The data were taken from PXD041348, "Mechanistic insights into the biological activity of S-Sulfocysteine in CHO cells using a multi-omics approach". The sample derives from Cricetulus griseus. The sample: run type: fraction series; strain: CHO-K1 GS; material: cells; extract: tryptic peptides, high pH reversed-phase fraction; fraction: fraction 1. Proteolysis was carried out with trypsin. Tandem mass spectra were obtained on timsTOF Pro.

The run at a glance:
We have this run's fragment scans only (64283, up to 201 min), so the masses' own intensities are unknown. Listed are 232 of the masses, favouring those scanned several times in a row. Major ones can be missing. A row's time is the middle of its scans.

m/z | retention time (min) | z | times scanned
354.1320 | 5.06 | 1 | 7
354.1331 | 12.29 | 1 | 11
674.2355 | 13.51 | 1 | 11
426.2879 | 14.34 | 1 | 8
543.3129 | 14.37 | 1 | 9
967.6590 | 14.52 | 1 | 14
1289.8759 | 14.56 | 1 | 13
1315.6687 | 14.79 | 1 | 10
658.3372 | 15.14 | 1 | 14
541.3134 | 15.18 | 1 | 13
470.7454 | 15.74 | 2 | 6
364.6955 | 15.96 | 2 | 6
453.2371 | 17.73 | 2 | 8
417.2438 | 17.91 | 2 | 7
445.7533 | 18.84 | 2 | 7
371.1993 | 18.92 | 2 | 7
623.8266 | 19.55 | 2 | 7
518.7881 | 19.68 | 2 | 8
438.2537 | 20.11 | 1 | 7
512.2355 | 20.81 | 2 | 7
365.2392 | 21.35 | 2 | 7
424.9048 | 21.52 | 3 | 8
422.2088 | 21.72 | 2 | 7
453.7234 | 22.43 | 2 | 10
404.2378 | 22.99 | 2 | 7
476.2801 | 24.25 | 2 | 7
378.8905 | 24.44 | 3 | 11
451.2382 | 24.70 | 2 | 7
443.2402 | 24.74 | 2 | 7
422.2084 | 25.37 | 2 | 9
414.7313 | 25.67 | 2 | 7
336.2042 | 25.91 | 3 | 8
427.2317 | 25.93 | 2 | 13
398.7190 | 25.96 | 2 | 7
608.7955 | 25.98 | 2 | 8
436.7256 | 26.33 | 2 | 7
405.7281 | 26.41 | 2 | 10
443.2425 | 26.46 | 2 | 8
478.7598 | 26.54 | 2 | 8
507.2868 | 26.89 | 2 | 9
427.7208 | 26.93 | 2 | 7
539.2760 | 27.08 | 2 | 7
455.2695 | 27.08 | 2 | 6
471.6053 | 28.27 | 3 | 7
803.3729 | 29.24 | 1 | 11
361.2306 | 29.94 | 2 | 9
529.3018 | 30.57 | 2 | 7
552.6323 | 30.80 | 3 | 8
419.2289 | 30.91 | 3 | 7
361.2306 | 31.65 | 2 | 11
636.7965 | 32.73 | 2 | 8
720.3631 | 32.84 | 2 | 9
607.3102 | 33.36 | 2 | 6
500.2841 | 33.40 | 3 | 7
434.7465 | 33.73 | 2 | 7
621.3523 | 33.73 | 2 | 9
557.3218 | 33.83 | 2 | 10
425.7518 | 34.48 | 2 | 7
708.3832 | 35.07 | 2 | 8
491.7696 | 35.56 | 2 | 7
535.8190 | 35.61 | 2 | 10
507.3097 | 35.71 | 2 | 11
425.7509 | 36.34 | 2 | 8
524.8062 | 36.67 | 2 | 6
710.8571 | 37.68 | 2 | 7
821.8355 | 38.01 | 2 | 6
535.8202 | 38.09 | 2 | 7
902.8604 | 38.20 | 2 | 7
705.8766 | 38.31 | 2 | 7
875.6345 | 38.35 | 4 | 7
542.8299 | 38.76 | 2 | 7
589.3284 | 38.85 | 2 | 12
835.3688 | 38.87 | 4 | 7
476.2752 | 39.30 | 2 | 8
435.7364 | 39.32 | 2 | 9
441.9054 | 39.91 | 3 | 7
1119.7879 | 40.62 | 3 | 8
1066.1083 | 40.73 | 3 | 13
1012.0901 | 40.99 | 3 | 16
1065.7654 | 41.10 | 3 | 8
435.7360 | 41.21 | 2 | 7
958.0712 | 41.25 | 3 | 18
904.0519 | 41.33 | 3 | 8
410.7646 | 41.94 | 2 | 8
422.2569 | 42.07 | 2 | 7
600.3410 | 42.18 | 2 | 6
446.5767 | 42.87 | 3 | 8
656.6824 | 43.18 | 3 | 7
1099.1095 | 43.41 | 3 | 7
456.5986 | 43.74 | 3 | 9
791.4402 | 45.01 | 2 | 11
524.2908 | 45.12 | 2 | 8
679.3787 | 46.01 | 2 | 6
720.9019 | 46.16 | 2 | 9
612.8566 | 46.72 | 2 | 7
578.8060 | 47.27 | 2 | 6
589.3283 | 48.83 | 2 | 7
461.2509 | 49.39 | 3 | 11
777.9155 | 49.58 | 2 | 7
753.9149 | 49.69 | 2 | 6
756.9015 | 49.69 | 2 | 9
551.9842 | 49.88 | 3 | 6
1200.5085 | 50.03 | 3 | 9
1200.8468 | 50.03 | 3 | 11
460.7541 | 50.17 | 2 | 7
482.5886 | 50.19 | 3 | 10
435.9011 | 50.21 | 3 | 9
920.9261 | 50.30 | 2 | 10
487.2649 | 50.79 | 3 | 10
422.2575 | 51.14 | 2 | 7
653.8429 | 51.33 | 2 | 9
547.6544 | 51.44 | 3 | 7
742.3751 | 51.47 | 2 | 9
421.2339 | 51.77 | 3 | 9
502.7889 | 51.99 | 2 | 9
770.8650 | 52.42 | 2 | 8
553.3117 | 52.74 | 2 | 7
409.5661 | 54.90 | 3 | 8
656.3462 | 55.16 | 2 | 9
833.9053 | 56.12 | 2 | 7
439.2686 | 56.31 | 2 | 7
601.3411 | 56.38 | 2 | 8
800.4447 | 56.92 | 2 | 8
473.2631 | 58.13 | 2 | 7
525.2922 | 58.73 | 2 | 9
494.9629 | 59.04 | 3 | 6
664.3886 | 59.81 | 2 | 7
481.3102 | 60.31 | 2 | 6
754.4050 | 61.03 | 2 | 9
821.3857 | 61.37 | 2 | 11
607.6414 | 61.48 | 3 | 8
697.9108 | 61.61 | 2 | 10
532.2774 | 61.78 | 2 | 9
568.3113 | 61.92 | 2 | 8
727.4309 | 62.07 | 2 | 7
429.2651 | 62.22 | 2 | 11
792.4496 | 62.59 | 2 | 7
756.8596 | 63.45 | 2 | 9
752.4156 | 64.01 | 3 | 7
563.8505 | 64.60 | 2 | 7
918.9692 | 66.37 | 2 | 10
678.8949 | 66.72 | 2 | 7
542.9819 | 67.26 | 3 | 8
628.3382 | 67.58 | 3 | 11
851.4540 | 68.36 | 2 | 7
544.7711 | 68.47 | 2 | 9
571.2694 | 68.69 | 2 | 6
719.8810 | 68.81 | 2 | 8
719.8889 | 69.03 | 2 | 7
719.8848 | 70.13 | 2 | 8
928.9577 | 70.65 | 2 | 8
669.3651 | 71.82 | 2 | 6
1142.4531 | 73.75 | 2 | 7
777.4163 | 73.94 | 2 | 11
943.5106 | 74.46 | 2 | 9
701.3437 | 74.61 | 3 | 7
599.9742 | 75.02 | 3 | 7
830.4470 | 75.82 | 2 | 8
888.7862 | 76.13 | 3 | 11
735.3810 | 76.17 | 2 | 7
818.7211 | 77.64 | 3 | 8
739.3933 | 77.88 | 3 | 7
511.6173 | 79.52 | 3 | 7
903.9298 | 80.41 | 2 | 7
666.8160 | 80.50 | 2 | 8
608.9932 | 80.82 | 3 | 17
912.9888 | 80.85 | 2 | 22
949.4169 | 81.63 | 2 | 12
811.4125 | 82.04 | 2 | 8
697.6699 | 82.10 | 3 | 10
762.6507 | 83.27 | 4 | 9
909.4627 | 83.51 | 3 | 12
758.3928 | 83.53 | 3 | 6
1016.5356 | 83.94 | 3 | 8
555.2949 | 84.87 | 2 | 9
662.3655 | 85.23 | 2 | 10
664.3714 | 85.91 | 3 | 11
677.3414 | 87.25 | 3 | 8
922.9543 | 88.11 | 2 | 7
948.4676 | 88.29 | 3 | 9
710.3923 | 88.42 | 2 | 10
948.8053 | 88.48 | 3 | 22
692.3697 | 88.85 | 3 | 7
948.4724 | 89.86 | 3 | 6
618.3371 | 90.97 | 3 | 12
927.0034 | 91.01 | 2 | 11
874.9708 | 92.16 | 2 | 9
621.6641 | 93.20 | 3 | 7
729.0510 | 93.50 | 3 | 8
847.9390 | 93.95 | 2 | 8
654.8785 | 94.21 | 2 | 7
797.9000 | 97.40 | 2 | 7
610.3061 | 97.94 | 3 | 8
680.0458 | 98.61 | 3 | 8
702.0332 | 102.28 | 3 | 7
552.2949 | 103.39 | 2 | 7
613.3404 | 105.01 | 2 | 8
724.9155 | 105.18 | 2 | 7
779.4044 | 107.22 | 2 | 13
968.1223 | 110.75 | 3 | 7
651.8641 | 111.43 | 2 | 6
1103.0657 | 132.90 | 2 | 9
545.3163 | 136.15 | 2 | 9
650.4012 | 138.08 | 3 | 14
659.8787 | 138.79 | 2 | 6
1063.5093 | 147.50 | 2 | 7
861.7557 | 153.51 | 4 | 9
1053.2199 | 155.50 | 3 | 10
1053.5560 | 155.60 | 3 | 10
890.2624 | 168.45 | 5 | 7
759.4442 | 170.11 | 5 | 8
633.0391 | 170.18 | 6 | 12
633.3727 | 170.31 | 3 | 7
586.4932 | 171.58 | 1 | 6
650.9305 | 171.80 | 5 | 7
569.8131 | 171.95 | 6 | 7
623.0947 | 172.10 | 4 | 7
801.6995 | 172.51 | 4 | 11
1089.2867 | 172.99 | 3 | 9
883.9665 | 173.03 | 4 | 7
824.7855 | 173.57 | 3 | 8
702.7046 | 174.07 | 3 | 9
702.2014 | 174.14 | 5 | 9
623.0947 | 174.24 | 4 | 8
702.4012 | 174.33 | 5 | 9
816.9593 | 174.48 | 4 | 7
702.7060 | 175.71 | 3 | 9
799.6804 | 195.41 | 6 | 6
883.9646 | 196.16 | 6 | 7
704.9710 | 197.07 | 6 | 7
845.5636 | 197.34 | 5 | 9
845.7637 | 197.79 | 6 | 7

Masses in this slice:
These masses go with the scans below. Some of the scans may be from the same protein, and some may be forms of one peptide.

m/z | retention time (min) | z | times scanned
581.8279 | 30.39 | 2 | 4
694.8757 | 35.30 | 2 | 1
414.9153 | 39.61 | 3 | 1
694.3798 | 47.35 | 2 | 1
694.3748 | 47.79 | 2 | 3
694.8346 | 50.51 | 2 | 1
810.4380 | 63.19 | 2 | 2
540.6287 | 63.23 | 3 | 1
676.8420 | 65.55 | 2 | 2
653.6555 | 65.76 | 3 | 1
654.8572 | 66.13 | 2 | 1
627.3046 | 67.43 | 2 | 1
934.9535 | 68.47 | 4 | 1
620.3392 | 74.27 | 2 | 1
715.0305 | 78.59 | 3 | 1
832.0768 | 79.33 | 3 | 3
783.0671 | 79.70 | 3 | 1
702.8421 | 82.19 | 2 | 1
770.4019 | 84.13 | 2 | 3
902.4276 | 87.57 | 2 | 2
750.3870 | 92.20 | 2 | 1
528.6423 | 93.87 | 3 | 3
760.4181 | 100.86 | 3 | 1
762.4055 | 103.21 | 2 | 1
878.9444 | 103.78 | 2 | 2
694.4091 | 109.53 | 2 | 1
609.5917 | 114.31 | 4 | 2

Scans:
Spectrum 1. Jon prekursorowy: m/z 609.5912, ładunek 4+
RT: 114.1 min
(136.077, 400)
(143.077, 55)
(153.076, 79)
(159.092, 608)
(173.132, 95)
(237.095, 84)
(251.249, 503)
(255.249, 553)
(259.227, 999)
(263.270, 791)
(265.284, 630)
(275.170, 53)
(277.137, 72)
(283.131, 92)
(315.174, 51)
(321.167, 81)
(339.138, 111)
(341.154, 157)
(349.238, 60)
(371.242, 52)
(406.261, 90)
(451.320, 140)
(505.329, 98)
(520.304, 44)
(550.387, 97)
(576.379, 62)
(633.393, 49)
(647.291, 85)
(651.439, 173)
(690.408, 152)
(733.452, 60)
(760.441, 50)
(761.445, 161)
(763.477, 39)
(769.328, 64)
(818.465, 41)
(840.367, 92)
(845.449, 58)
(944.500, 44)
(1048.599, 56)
Best candidate: [+304.2071]-TVAGGAWTYNTTSAVTVK[+304.2071]
Chance of being right: 99%
Alternative assignments: none
Interpreted peaks:
- imm. W, 159.092
- imm. Y, 136.077
- y(3)+, 651.439
- b(6)+, 761.445
- b(5)+, 690.408
- y(1)+, 451.320
- b(2)+, 505.329
- y(2)+, 550.387
- b(1)+, 406.261
- a(6)+, 733.452
- b(4)+, 633.393

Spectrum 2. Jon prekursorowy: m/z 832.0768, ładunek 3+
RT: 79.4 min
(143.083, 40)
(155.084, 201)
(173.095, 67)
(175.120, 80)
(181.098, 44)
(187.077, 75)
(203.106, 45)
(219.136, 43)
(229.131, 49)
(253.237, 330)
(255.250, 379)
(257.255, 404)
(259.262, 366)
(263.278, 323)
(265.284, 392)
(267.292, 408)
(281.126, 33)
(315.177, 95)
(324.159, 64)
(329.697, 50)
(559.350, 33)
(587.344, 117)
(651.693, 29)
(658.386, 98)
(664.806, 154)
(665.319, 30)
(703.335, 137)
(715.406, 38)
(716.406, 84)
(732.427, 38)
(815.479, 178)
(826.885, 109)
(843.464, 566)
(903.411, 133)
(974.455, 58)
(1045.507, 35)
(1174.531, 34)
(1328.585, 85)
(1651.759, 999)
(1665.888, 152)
Best candidate: [+304.2071]-GPGAAGQPPEPGEAAAEGAAEEAR
Chance of being right: 90%
Alternative assignments: none
Interpreted peaks:
- y(17)+, 1651.759
- b(7)+, 843.464
- y(14)++, 664.806
- y(7)+, 703.335
- y(9)+, 903.411
- b(4)+, 587.344
- b(5)+, 658.386
- y(1)+, 175.120
- y(10)+, 974.455
- y(2)-NH3+, 229.131
- b(6)+, 715.406
- y(11)+, 1045.507
- y(12)+, 1174.531
- a(4)+, 559.350

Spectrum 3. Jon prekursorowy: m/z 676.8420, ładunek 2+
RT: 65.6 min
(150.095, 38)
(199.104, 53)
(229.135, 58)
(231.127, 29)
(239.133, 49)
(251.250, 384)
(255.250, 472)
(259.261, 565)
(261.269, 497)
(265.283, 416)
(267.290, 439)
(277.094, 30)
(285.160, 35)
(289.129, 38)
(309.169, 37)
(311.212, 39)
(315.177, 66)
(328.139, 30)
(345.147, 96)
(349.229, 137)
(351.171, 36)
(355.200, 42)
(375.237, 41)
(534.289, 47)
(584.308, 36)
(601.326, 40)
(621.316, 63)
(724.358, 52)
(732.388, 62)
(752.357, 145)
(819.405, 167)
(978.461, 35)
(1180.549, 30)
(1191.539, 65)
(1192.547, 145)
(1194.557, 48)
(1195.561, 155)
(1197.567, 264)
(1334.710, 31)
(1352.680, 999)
Best candidate: [+304.2071]-GGDSMPESLR
Chance of being right: 90%
Alternative assignments: none
Interpreted peaks:
- parent+, 1352.680
- y(7)+, 819.405
- b(5)+, 752.357
- b(4)+, 621.316
- b(3)+, 534.289
- y(3)+, 375.237
- y(5)+, 601.326
- y(5)-NH3+, 584.308
- b(7)+, 978.461

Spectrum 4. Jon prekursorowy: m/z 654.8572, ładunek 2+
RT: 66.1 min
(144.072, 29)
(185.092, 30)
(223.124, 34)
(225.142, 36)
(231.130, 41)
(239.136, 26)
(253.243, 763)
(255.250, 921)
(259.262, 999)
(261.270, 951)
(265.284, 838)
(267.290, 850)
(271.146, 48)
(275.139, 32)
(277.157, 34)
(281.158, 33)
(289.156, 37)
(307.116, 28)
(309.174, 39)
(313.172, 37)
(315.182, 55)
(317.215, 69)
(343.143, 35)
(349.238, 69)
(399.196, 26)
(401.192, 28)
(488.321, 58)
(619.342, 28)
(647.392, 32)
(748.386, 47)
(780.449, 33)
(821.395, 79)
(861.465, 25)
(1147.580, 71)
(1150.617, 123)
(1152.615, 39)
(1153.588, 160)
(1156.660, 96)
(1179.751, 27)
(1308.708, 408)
Best candidate: [+304.2071]-TGNEDILSR
Chance of being right: 60%
Alternative assignments: something unlisted - 40%
Interpreted peaks:
- parent+, 1308.708
- b(5)+, 821.395
- y(4)+, 488.321

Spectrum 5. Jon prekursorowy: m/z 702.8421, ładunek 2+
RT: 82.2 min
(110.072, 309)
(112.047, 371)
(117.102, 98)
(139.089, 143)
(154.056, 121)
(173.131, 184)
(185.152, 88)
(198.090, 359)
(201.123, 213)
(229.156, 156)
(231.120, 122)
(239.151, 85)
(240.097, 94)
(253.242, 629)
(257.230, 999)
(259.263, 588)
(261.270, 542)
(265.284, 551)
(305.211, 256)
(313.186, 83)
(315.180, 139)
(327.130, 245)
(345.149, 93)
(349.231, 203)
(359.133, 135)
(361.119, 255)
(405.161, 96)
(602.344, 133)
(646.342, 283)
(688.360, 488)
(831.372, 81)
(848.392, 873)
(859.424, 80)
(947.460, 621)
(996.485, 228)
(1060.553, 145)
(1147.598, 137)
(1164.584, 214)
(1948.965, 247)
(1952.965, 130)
Best candidate: [+42.0106]-SQSLVC[+57.0215]PETVSR
Chance of being right: 90%
Alternative assignments: none
Interpreted peaks:
- y(7)+, 848.392
- y(8)+, 947.460
- y(6)+, 688.360
- b(3)-H2O+, 327.130
- y(9)+, 1060.553
- b(2)-H2O+, 240.097
- y(7)-NH3+, 831.372

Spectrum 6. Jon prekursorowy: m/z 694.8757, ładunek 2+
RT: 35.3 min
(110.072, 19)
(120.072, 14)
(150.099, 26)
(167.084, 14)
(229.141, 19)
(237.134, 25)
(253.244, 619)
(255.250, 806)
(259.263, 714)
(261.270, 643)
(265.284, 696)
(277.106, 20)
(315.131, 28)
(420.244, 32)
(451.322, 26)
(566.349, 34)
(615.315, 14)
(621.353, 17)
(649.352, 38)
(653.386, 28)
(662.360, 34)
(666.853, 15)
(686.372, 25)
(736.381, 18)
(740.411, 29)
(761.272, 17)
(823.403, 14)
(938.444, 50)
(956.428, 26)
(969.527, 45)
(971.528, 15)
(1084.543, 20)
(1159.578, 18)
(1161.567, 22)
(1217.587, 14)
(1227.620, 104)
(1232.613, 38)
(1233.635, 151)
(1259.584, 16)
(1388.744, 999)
Best candidate: [+304.2071]-DTQSSDK[+304.2071]
Chance of being right: 90%
Alternative assignments: none
Interpreted peaks:
- b(6)+, 938.444
- y(6)+, 969.527
- b(3)+, 649.352
- y(2)+, 566.349
- b(1)+, 420.244
- y(4)+, 740.411
- y(3)+, 653.386
- y(1)+, 451.322
- parent-NH3++, 686.372
- b(4)+, 736.381
- a(3)+, 621.353
- b(5)+, 823.403

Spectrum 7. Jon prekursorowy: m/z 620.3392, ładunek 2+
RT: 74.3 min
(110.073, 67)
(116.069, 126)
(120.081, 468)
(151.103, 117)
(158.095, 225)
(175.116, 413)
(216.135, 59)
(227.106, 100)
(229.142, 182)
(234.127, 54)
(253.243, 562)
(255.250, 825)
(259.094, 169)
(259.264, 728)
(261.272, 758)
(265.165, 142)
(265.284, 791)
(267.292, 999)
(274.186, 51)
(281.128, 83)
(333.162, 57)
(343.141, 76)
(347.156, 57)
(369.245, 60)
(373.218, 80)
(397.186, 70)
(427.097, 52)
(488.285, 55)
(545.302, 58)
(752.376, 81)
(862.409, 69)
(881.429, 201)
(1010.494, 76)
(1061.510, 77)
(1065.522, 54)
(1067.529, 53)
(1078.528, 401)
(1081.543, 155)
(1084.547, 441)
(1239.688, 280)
Best candidate: [+304.2071]-GNFEEIAR
Chance of being right: 35%
Alternative assignments: something unlisted - 65%
Interpreted peaks:
- imm. F, 120.081
- y(1)+, 175.116
- y(1)-NH3+, 158.095
- b(5)+, 881.429
- b(4)+, 752.376
- y(4)+, 488.285

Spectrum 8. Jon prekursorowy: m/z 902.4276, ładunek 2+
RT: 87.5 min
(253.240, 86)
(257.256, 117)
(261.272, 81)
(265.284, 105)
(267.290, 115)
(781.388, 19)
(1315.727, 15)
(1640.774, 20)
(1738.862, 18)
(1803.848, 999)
Best candidate: [+304.2071]-MEGTQGMFWEQR
Chance of being right: 60%
Alternative assignments: something unlisted - 40%
Interpreted peaks:
- parent+, 1803.848

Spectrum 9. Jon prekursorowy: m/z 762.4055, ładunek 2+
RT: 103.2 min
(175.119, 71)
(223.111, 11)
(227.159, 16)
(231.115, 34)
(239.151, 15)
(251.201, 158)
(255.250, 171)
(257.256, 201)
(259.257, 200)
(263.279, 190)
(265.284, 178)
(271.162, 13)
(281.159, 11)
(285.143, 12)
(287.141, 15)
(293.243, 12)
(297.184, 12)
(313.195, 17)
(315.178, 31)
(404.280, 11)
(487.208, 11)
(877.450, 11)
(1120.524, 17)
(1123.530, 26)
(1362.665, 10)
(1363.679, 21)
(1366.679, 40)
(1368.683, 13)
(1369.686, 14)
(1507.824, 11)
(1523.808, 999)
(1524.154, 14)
Best candidate: [+304.2071]-VNEDTMELIR
Chance of being right: 90%
Alternative assignments: none
Interpreted peaks:
- parent+, 1523.808
- y(1)+, 175.119
- b(7)+, 1123.530
- y(9)+, 1120.524
- y(7)+, 877.450
- b(1)+, 404.280

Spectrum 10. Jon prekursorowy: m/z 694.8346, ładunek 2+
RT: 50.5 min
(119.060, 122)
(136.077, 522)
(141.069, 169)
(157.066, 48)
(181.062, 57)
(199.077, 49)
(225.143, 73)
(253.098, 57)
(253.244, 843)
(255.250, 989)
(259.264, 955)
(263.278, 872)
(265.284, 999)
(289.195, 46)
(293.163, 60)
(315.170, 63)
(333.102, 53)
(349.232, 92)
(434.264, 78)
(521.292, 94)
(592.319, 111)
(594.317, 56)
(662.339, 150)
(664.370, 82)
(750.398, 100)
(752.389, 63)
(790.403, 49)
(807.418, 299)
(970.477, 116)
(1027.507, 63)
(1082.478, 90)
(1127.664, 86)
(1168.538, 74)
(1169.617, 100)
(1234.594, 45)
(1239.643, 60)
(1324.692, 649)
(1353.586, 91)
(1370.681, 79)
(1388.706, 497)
Best candidate: [+304.2071]-DTAASGYGTQN
Chance of being right: 65%
Alternative assignments: something unlisted - 35%
Interpreted peaks:
- imm. Y, 136.077
- b(6)+, 807.418
- b(7)+, 970.477
- b(3)+, 592.319
- b(5)+, 750.398
- b(2)+, 521.292
- b(8)+, 1027.507

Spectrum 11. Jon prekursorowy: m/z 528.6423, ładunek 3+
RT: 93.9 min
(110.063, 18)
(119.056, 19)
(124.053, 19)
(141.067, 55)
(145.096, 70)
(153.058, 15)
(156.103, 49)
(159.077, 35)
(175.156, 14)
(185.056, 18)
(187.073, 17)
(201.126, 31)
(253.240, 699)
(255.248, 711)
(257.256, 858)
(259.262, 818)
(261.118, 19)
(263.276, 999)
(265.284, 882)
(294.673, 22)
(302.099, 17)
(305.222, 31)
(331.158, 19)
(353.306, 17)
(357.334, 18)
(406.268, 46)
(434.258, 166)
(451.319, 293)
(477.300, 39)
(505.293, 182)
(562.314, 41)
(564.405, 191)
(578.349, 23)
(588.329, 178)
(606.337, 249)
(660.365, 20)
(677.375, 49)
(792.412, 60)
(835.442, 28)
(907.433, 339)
Best candidate: [+304.2071]-EATADDLIK[+304.2071]
Chance of being right: 99%
Alternative assignments: none
Interpreted peaks:
- b(6)+, 907.433
- y(1)+, 451.319
- b(3)+, 606.337
- y(2)+, 564.405
- b(2)+, 505.293
- b(3)-H2O+, 588.329
- b(1)+, 434.258
- b(5)+, 792.412
- b(4)+, 677.375
- a(1)+, 406.268
- a(2)+, 477.300
- a(3)+, 578.349
- int ADD, 302.099

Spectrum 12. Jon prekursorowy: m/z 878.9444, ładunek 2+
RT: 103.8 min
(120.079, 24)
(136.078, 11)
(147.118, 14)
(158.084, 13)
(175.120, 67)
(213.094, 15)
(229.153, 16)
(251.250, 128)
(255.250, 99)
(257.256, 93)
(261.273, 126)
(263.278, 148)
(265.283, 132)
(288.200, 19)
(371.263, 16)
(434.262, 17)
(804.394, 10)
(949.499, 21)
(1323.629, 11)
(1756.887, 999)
Best candidate: [+304.2071]-EYPDAQGFAADIR
Chance of being right: 90%
Alternative assignments: none
Interpreted peaks:
- parent+, 1756.887
- y(1)+, 175.120
- imm. F, 120.079
- y(2)+, 288.200
- b(1)+, 434.262
- y(12)+, 1323.629
- imm. Y, 136.078

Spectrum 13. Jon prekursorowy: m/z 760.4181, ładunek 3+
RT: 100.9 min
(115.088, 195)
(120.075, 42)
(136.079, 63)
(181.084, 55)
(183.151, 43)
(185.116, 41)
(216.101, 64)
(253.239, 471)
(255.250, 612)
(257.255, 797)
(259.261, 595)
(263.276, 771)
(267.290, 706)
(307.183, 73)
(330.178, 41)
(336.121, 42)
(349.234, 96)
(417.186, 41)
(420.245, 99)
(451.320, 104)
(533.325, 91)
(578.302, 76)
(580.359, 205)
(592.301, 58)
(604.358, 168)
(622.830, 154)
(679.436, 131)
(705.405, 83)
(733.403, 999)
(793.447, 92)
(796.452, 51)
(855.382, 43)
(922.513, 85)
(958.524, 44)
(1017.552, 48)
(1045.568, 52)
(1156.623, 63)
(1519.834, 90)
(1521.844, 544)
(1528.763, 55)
Best candidate: [+304.2071]-DIAEPQSQAIQDVEK[+304.2071]
Chance of being right: 99%
Alternative assignments: none
Interpreted peaks:
- b(4)+, 733.403
- y(2)+, 580.359
- b(3)+, 604.358
- y(3)+, 679.436
- y(1)+, 451.320
- b(1)+, 420.245
- b(2)+, 533.325
- y(5)+, 922.513
- a(4)+, 705.405
- b(7)+, 1045.568
- a(7)+, 1017.552
- b(6)+, 958.524

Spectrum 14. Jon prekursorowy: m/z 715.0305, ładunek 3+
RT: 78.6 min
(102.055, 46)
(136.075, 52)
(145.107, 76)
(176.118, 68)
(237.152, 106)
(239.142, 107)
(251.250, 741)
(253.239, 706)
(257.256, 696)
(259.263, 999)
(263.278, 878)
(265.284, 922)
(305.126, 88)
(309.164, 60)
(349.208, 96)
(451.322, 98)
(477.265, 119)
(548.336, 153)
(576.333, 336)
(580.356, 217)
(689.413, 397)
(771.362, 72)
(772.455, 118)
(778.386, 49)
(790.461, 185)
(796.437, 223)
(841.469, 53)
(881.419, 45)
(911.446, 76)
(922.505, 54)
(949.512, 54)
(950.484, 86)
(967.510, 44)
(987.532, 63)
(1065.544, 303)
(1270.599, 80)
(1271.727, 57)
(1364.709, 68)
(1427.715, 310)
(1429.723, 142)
Best candidate: [+304.2071]-DGVITC[+57.0215]QPGDSEEK[+304.2071]
Chance of being right: 99%
Alternative assignments: none
Interpreted peaks:
- b(4)+, 689.413
- b(3)+, 576.333
- y(7)+, 1065.544
- y(4)+, 796.437
- y(2)+, 580.356
- b(5)+, 790.461
- a(3)+, 548.336
- b(2)+, 477.265
- b(5)-H2O+, 772.455
- y(1)+, 451.322
- b(6)+, 950.484
- y(5)+, 911.446
- imm. E, 102.055

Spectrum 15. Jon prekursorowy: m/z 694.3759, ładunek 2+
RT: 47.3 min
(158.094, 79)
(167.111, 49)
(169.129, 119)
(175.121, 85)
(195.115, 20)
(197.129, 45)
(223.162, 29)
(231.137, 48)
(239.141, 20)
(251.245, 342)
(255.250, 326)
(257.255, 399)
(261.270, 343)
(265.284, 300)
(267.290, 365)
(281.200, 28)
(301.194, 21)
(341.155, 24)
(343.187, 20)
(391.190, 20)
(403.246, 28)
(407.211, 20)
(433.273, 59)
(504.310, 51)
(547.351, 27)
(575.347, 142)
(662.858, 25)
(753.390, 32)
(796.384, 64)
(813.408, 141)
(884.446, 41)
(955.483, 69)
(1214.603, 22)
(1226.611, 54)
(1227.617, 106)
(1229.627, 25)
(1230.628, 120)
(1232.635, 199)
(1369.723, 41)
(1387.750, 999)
Best candidate: [+304.2071]-QAAPPVEESR
Chance of being right: 99%
Alternative assignments: none
Interpreted peaks:
- parent+, 1387.750
- b(3)+, 575.347
- y(7)+, 813.408
- y(1)+, 175.121
- y(1)-NH3+, 158.094
- y(9)+, 955.483
- y(7)-NH3+, 796.384
- b(1)+, 433.273
- b(2)+, 504.310
- y(8)+, 884.446
- a(3)+, 547.351
- y(3)+, 391.190
- y(7)++, 407.211

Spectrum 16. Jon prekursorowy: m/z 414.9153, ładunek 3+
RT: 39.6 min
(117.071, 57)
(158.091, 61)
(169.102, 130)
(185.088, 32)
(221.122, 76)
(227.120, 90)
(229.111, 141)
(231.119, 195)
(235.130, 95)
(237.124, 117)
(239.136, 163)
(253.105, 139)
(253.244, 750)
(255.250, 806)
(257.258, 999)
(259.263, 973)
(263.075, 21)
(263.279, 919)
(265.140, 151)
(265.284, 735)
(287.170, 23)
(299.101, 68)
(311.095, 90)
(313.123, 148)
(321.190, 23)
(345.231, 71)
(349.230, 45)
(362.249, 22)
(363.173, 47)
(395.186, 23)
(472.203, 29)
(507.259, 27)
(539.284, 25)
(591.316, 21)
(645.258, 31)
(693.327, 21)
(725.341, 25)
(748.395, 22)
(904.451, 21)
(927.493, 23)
Best candidate: unassigned

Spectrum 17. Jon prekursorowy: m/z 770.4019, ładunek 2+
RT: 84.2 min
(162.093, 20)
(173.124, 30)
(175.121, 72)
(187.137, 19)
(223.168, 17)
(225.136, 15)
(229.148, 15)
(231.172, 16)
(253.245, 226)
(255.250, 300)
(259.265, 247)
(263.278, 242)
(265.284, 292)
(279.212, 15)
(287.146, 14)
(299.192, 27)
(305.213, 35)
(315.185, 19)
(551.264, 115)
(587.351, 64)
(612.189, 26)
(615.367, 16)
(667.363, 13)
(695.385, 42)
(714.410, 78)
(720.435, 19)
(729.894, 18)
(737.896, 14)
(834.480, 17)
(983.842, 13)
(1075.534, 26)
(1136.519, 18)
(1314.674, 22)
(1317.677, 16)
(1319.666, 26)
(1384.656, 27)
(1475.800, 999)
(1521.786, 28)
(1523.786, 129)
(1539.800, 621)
Best candidate: [+304.2071]-VNEDTM[+15.9949]ELIR
Chance of being right: 60%
Alternative assignments: something unlisted - 40%
Interpreted peaks:
- parent+, 1539.800
- y(6)-CH4SO+, 714.410
- y(1)+, 175.121
- tag ion, 305.213
- y(9)+, 1136.519

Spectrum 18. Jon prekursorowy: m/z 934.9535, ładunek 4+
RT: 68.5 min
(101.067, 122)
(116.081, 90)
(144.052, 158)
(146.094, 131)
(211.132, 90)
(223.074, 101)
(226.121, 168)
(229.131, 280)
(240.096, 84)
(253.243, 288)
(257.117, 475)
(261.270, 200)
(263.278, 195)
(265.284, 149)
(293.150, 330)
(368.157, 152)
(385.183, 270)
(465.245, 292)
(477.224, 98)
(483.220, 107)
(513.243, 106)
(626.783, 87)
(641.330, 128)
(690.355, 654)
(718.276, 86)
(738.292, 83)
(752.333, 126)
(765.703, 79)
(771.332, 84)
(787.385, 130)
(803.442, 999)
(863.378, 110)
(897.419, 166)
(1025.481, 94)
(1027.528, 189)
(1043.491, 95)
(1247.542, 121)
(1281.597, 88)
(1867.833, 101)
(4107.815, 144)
Best candidate: [+304.2071]-C[+57.0215]PQLPQEQQQQQQQQQQQQQQQQQQQQ
Chance of being right: 60%
Alternative assignments: something unlisted - 40%
Interpreted peaks:
- b(4)+, 803.442
- b(3)+, 690.355
- b(1)+, 465.245
- y(3)-H2O+, 385.183
- int PQEQ, 483.220
- y(4)-H2O+, 513.243
- y(8)+, 1043.491

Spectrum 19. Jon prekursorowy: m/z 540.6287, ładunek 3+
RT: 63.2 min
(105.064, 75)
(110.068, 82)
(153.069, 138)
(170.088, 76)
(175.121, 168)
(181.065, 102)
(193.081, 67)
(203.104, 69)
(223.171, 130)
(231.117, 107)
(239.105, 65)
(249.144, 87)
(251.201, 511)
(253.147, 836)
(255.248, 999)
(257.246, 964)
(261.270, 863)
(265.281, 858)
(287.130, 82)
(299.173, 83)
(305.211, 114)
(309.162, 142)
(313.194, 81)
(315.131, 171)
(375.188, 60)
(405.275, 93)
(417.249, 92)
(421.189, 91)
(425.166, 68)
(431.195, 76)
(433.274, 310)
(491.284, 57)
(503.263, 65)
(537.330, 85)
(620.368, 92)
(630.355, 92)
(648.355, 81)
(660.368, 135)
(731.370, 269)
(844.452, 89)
Best candidate: [+304.2071]-QSQQIAQDELR
Chance of being right: 90%
Alternative assignments: none
Interpreted peaks:
- b(1)+, 433.274
- y(6)+, 731.370
- y(1)+, 175.121
- a(1)+, 405.275
- a(3)+, 620.368
- y(3)+, 417.249
- b(3)-H2O+, 630.355
- y(7)+, 844.452
- b(3)+, 648.355

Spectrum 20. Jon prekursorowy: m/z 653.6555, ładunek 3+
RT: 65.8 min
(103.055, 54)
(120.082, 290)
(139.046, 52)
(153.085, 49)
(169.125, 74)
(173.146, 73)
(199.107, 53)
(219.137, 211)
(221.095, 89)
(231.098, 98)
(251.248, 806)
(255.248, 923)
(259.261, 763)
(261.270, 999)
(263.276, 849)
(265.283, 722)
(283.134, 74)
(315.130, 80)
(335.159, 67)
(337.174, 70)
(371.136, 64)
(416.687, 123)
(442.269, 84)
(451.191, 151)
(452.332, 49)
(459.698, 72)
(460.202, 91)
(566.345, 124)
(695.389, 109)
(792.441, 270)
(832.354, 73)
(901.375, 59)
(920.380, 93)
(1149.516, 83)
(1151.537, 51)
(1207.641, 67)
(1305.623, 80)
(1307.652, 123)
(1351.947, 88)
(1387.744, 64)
Best candidate: [+304.2071]-HC[+57.0215]DDSFTPEDK[+304.2071]
Chance of being right: 90%
Alternative assignments: none
Interpreted peaks:
- imm. F, 120.082
- y(4)+, 792.441
- b(5)-H2O++, 451.191
- y(2)+, 566.345
- b(4)++, 416.687
- y(3)+, 695.389
- b(5)++, 460.202
- b(1)+, 442.269
- b(7)-H2O+, 1149.516
- b(4)+, 832.354
- b(5)-H2O+, 901.375

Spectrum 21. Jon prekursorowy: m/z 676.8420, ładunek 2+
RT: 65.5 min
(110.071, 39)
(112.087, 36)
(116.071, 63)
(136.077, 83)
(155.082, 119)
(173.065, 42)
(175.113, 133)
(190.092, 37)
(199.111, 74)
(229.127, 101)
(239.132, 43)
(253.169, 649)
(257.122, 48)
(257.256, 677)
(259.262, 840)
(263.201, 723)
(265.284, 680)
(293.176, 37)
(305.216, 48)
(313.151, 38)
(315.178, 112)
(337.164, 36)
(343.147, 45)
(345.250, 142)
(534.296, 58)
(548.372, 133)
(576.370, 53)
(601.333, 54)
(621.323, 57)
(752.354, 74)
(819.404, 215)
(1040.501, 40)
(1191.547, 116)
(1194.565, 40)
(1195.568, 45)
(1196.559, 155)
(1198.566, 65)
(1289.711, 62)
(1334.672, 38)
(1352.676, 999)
Same precursor as scan 3 and at about the same time. The peaks in common include that scan's b(4)+, b(5)+, y(5)+ and y(7)+.
Best candidate: [+304.2071]-GGDSMPESLR
Chance of being right: 90%
Alternative assignments: none
Interpreted peaks:
- parent+, 1352.676
- y(7)+, 819.404
- b(5)+, 752.354
- b(4)+, 621.323
- y(5)+, 601.333
- tag ion, 305.216
- imm. R-NH3, 112.087

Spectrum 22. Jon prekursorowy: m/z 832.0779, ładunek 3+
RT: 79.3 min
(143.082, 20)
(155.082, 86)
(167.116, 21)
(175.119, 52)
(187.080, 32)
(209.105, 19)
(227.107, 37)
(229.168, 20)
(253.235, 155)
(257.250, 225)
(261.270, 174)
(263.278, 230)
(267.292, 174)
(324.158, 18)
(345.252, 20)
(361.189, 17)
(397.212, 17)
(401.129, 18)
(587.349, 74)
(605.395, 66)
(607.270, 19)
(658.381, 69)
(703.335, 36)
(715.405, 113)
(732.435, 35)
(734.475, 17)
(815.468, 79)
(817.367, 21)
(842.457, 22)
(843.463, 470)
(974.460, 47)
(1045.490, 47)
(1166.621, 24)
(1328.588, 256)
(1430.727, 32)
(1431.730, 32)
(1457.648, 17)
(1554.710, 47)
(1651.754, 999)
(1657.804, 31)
The same precursor as scan 2 and at about the same time. Shared peaks include scan 2's b(5)+, b(6)+, b(7)+, y(1)+, y(7)+, y(10)+, y(11)+ and y(17)+.
Best candidate: [+304.2071]-GPGAAGQPPEPGEAAAEGAAEEAR
Chance of being right: 90%
Alternative assignments: none
Interpreted peaks:
- y(17)+, 1651.754
- b(7)+, 843.463
- b(6)+, 715.405
- int PG, 155.082
- a(7)+, 815.468
- b(4)+, 587.349
- b(5)+, 658.381
- y(1)+, 175.119
- y(16)+, 1554.710
- y(11)+, 1045.490
- y(10)+, 974.460
- y(7)+, 703.335
- b(13)-H2O+, 1431.730
- b(10)+, 1166.621
- y(17)-H2O++, 817.367
- int AA, 143.082
- y(13)-H2O++, 607.270
- int PPE, 324.158
- y(15)+, 1457.648

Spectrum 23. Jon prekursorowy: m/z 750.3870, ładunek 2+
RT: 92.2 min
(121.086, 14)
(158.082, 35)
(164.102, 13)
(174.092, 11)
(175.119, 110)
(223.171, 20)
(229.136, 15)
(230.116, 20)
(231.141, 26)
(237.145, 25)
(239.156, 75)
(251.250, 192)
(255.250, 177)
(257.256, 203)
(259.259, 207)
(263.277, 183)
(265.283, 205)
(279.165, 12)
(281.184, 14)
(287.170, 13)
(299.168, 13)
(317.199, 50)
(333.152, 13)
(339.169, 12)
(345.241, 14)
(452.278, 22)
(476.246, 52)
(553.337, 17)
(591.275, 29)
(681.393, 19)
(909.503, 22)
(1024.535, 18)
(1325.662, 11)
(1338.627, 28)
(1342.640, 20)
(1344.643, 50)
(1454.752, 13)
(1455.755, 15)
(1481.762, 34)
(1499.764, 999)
Best candidate: [+304.2071]-FTQLDDSVDR
Chance of being right: 90%
Alternative assignments: none
Interpreted peaks:
- parent+, 1499.764
- y(1)+, 175.119
- y(4)+, 476.246
- y(5)+, 591.275
- b(5)+, 909.503
- b(1)+, 452.278
- b(3)+, 681.393
- b(6)+, 1024.535
- b(2)+, 553.337
- b(9)+, 1325.662

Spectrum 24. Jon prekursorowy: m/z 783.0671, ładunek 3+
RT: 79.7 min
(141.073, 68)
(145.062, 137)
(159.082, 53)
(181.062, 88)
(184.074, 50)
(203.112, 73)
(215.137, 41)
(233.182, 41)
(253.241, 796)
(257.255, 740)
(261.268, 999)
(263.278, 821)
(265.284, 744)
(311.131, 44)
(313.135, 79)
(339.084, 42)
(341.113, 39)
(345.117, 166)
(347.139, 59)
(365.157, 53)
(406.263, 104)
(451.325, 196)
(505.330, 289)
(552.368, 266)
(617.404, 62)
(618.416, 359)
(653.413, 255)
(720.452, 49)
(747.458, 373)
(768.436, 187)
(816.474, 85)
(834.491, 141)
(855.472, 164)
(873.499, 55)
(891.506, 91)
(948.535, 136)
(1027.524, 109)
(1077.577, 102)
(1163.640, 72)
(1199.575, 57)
Best candidate: [+304.2071]-TVLESGGEAGDGDSDTTK[+304.2071]
Chance of being right: 99%
Alternative assignments: none
Interpreted peaks:
- b(4)+, 747.458
- b(3)+, 618.416
- b(2)+, 505.330
- y(2)+, 552.368
- y(3)+, 653.413
- y(1)+, 451.325
- y(4)+, 768.436
- y(5)+, 855.472
- b(5)+, 834.491
- b(7)+, 948.535
- y(7)+, 1027.524
- b(1)+, 406.263
- b(8)+, 1077.577
- b(6)+, 891.506
- b(5)-H2O+, 816.474
- y(9)+, 1199.575
- b(6)-H2O+, 873.499

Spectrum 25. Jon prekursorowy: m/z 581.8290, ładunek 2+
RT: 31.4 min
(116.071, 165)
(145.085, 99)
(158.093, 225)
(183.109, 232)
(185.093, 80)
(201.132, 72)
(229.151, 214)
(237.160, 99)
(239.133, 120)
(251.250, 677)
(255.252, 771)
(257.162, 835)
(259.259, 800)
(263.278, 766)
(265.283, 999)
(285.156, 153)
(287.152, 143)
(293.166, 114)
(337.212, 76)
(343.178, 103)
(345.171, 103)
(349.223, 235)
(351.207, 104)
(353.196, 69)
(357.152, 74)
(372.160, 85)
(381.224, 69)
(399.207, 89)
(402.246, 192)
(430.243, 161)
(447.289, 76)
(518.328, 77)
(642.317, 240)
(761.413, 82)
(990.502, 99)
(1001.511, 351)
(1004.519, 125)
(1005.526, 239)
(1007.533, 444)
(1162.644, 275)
Best candidate: [+304.2071]-AAAQDQVR
Chance of being right: 90%
Alternative assignments: none
Interpreted peaks:
- y(2)-NH3+, 257.162
- parent+, 1162.644
- y(1)-NH3+, 158.093
- y(3)+, 402.246
- b(5)+, 761.413
- b(3)+, 518.328
- b(2)+, 447.289

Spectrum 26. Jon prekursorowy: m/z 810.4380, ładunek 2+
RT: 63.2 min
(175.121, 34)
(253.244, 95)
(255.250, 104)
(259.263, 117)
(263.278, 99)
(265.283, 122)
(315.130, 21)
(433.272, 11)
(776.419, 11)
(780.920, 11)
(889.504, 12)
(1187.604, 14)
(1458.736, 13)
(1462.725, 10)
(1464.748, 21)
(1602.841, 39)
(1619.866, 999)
Best candidate: [+304.2071]-QSQQIAQDELR
Chance of being right: 90%
Alternative assignments: none
Interpreted peaks:
- parent+, 1619.866
- y(1)+, 175.121
- y(10)+, 1187.604
- b(5)+, 889.504
- b(1)+, 433.272
- b(4)+, 776.419

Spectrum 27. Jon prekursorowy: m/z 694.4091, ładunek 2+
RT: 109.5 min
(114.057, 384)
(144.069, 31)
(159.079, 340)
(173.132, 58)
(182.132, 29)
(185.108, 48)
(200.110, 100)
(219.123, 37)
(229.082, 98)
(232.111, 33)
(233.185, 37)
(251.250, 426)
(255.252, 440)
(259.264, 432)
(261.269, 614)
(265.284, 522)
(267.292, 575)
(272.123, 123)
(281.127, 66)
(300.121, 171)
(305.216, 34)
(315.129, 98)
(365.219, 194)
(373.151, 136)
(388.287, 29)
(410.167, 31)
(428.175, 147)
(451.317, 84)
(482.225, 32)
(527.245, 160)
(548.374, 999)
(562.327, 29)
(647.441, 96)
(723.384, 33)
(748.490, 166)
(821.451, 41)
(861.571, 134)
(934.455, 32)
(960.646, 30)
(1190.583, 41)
Best candidate: [+42.0106]-ADAQVITVPK[+304.2071]
Chance of being right: 99%
Alternative assignments: none
Interpreted peaks:
- y(2)+, 548.374
- b(1)+, 114.057
- b(3)+, 300.121
- y(4)+, 748.490
- b(5)+, 527.245
- b(4)+, 428.175
- y(5)+, 861.571
- a(3)+, 272.123
- int DAQ, 315.129
- b(2)+, 229.082
- y(3)+, 647.441
- y(1)+, 451.317
- tag ion, 305.216
- b(4)-H2O+, 410.167
- y(6)+, 960.646

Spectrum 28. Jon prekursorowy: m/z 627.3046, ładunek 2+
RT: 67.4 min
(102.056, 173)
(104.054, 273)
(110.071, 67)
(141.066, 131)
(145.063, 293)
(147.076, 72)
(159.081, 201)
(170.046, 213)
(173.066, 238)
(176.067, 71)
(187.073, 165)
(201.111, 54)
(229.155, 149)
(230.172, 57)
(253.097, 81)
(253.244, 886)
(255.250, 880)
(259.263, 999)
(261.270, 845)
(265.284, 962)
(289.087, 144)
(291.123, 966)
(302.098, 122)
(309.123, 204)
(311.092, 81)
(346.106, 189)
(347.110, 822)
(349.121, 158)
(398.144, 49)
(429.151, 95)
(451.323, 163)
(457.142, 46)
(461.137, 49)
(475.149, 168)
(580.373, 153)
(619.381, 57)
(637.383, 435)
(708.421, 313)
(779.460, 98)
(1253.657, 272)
Best candidate: [+42.0106]-MDGEAAGEK[+304.2071]
Chance of being right: 99%
Alternative assignments: none
Interpreted peaks:
- y(3)+, 637.383
- y(4)+, 708.421
- imm. M, 104.054
- b(3)+, 346.106
- imm. E, 102.056
- b(4)+, 475.149
- y(1)+, 451.323
- y(2)+, 580.373
- b(2)+, 289.087
- y(5)+, 779.460
- y(3)-H2O+, 619.381
- b(4)-H2O+, 457.142

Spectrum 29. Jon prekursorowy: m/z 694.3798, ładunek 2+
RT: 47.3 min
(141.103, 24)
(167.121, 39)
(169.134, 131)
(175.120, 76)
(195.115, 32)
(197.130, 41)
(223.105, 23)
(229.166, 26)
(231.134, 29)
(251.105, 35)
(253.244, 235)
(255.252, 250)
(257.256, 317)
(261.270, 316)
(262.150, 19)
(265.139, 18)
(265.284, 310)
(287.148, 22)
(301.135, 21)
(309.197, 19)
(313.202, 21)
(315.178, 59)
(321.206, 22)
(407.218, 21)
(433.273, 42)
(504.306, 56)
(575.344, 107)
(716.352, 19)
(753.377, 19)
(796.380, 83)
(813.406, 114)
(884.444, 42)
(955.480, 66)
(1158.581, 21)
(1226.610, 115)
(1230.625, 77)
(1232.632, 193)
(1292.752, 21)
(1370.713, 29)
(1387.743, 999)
Same precursor as scan 15 and at about the same time. Recurring here: that scan's b(1)+, b(2)+, b(3)+, y(1)+, y(7)+, y(8)+ and y(9)+.
Best candidate: [+304.2071]-QAAPPVEESR
Chance of being right: 99%
Alternative assignments: none
Interpreted peaks:
- parent+, 1387.743
- y(7)+, 813.406
- b(3)+, 575.344
- y(7)-NH3+, 796.380
- y(1)+, 175.120
- y(9)+, 955.480
- b(2)+, 504.306
- y(8)+, 884.444
- b(1)+, 433.273
- y(6)+, 716.352
- y(2)+, 262.150

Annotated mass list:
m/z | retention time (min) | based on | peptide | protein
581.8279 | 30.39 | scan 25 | [+304.2071]-AAAQDQVR | Nosip
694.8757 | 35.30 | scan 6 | [+304.2071]-DTQSSDK[+304.2071] | Porphobilinogen deaminase (A0A061I1P9)
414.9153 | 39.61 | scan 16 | no label | -
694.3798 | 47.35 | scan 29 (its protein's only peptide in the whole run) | [+304.2071]-QAAPPVEESR | Tmx4 (rests on one peptide)
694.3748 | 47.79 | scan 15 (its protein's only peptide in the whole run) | [+304.2071]-QAAPPVEESR | Tmx4 (rests on one peptide)
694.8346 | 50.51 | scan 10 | [+304.2071]-DTAASGYGTQN (uncertain) | Nosip, if the peptide is right
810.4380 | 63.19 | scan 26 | [+304.2071]-QSQQIAQDELR | Porphobilinogen deaminase (A0A061I1P9)
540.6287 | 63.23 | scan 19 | [+304.2071]-QSQQIAQDELR | Porphobilinogen deaminase (A0A061I1P9)
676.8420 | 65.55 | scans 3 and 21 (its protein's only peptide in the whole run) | [+304.2071]-GGDSMPESLR | Gale (rests on one peptide)
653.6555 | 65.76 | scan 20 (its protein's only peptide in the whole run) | [+304.2071]-HC[+57.0215]DDSFTPEDK[+304.2071] | Cpox (rests on one peptide)
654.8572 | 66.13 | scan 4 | [+304.2071]-TGNEDILSR (uncertain) | Putative Fanconi anemia group A protein like protein (A0A061IHV9), if the peptide is right
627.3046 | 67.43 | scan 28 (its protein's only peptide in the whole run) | [+42.0106]-MDGEAAGEK[+304.2071] | Mapkapk3 (rests on one peptide)
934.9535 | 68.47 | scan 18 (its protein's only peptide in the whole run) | [+304.2071]-C[+57.0215]PQLPQEQQQQQQQQQQQQQQQQQQQQ (uncertain) | N-alpha-acetyltransferase 30 (A0A8C2LNY8), if the peptide is right (rests on one peptide)
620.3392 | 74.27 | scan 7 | [+304.2071]-GNFEEIAR (only a guess) | Ddb1, if the peptide is right
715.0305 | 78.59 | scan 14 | [+304.2071]-DGVITC[+57.0215]QPGDSEEK[+304.2071] | Fry
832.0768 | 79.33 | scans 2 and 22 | [+304.2071]-GPGAAGQPPEPGEAAAEGAAEEAR | Golgi resident protein GCP60 (A0A8C2LIF3)
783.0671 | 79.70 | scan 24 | [+304.2071]-TVLESGGEAGDGDSDTTK[+304.2071] | Dkc1
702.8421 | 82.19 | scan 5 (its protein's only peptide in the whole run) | [+42.0106]-SQSLVC[+57.0215]PETVSR | Nr2c2ap (rests on one peptide)
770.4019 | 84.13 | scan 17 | [+304.2071]-VNEDTM[+15.9949]ELIR (uncertain) | Arachidonate--CoA ligase (G3I9Y6), if the peptide is right
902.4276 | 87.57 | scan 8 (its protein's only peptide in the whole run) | [+304.2071]-MEGTQGMFWEQR (uncertain) | Transcription factor COE1 (G3HFT9), if the peptide is right (rests on one peptide)
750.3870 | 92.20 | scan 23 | [+304.2071]-FTQLDDSVDR | Nosip
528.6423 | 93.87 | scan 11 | [+304.2071]-EATADDLIK[+304.2071] | Ddb1
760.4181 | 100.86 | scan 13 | [+304.2071]-DIAEPQSQAIQDVEK[+304.2071] | Putative Fanconi anemia group A protein like protein (A0A061IHV9)
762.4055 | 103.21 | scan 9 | [+304.2071]-VNEDTMELIR | Arachidonate--CoA ligase (G3I9Y6)
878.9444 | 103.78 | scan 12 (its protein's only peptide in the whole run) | [+304.2071]-EYPDAQGFAADIR | Brd3 (rests on one peptide)
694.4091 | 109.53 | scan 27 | [+42.0106]-ADAQVITVPK[+304.2071] | Dkc1
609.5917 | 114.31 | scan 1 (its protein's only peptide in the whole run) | [+304.2071]-TVAGGAWTYNTTSAVTVK[+304.2071] | Rpl37a (rests on one peptide)

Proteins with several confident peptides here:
- Scans 6, 19 and 26: 2 peptides of Porphobilinogen deaminase (H671_4g12995, A0A061I1P9). These scans cover residues 266-272 and 760-770 of its 1196 residues.
- Scans 23 and 25: 2 peptides of Nitric oxide synthase-interacting protein (Nosip, G3ILN4). These scans cover residues 105-112 and 202-211 of its 301 residues. Scan 10 may belong here too.
- Scans 24 and 27: 2 peptides of H/ACA ribonucleoprotein complex subunit DKC1 (Dkc1, G3HV92). These scans cover residues 2-11 and 481-498 of its 513 residues.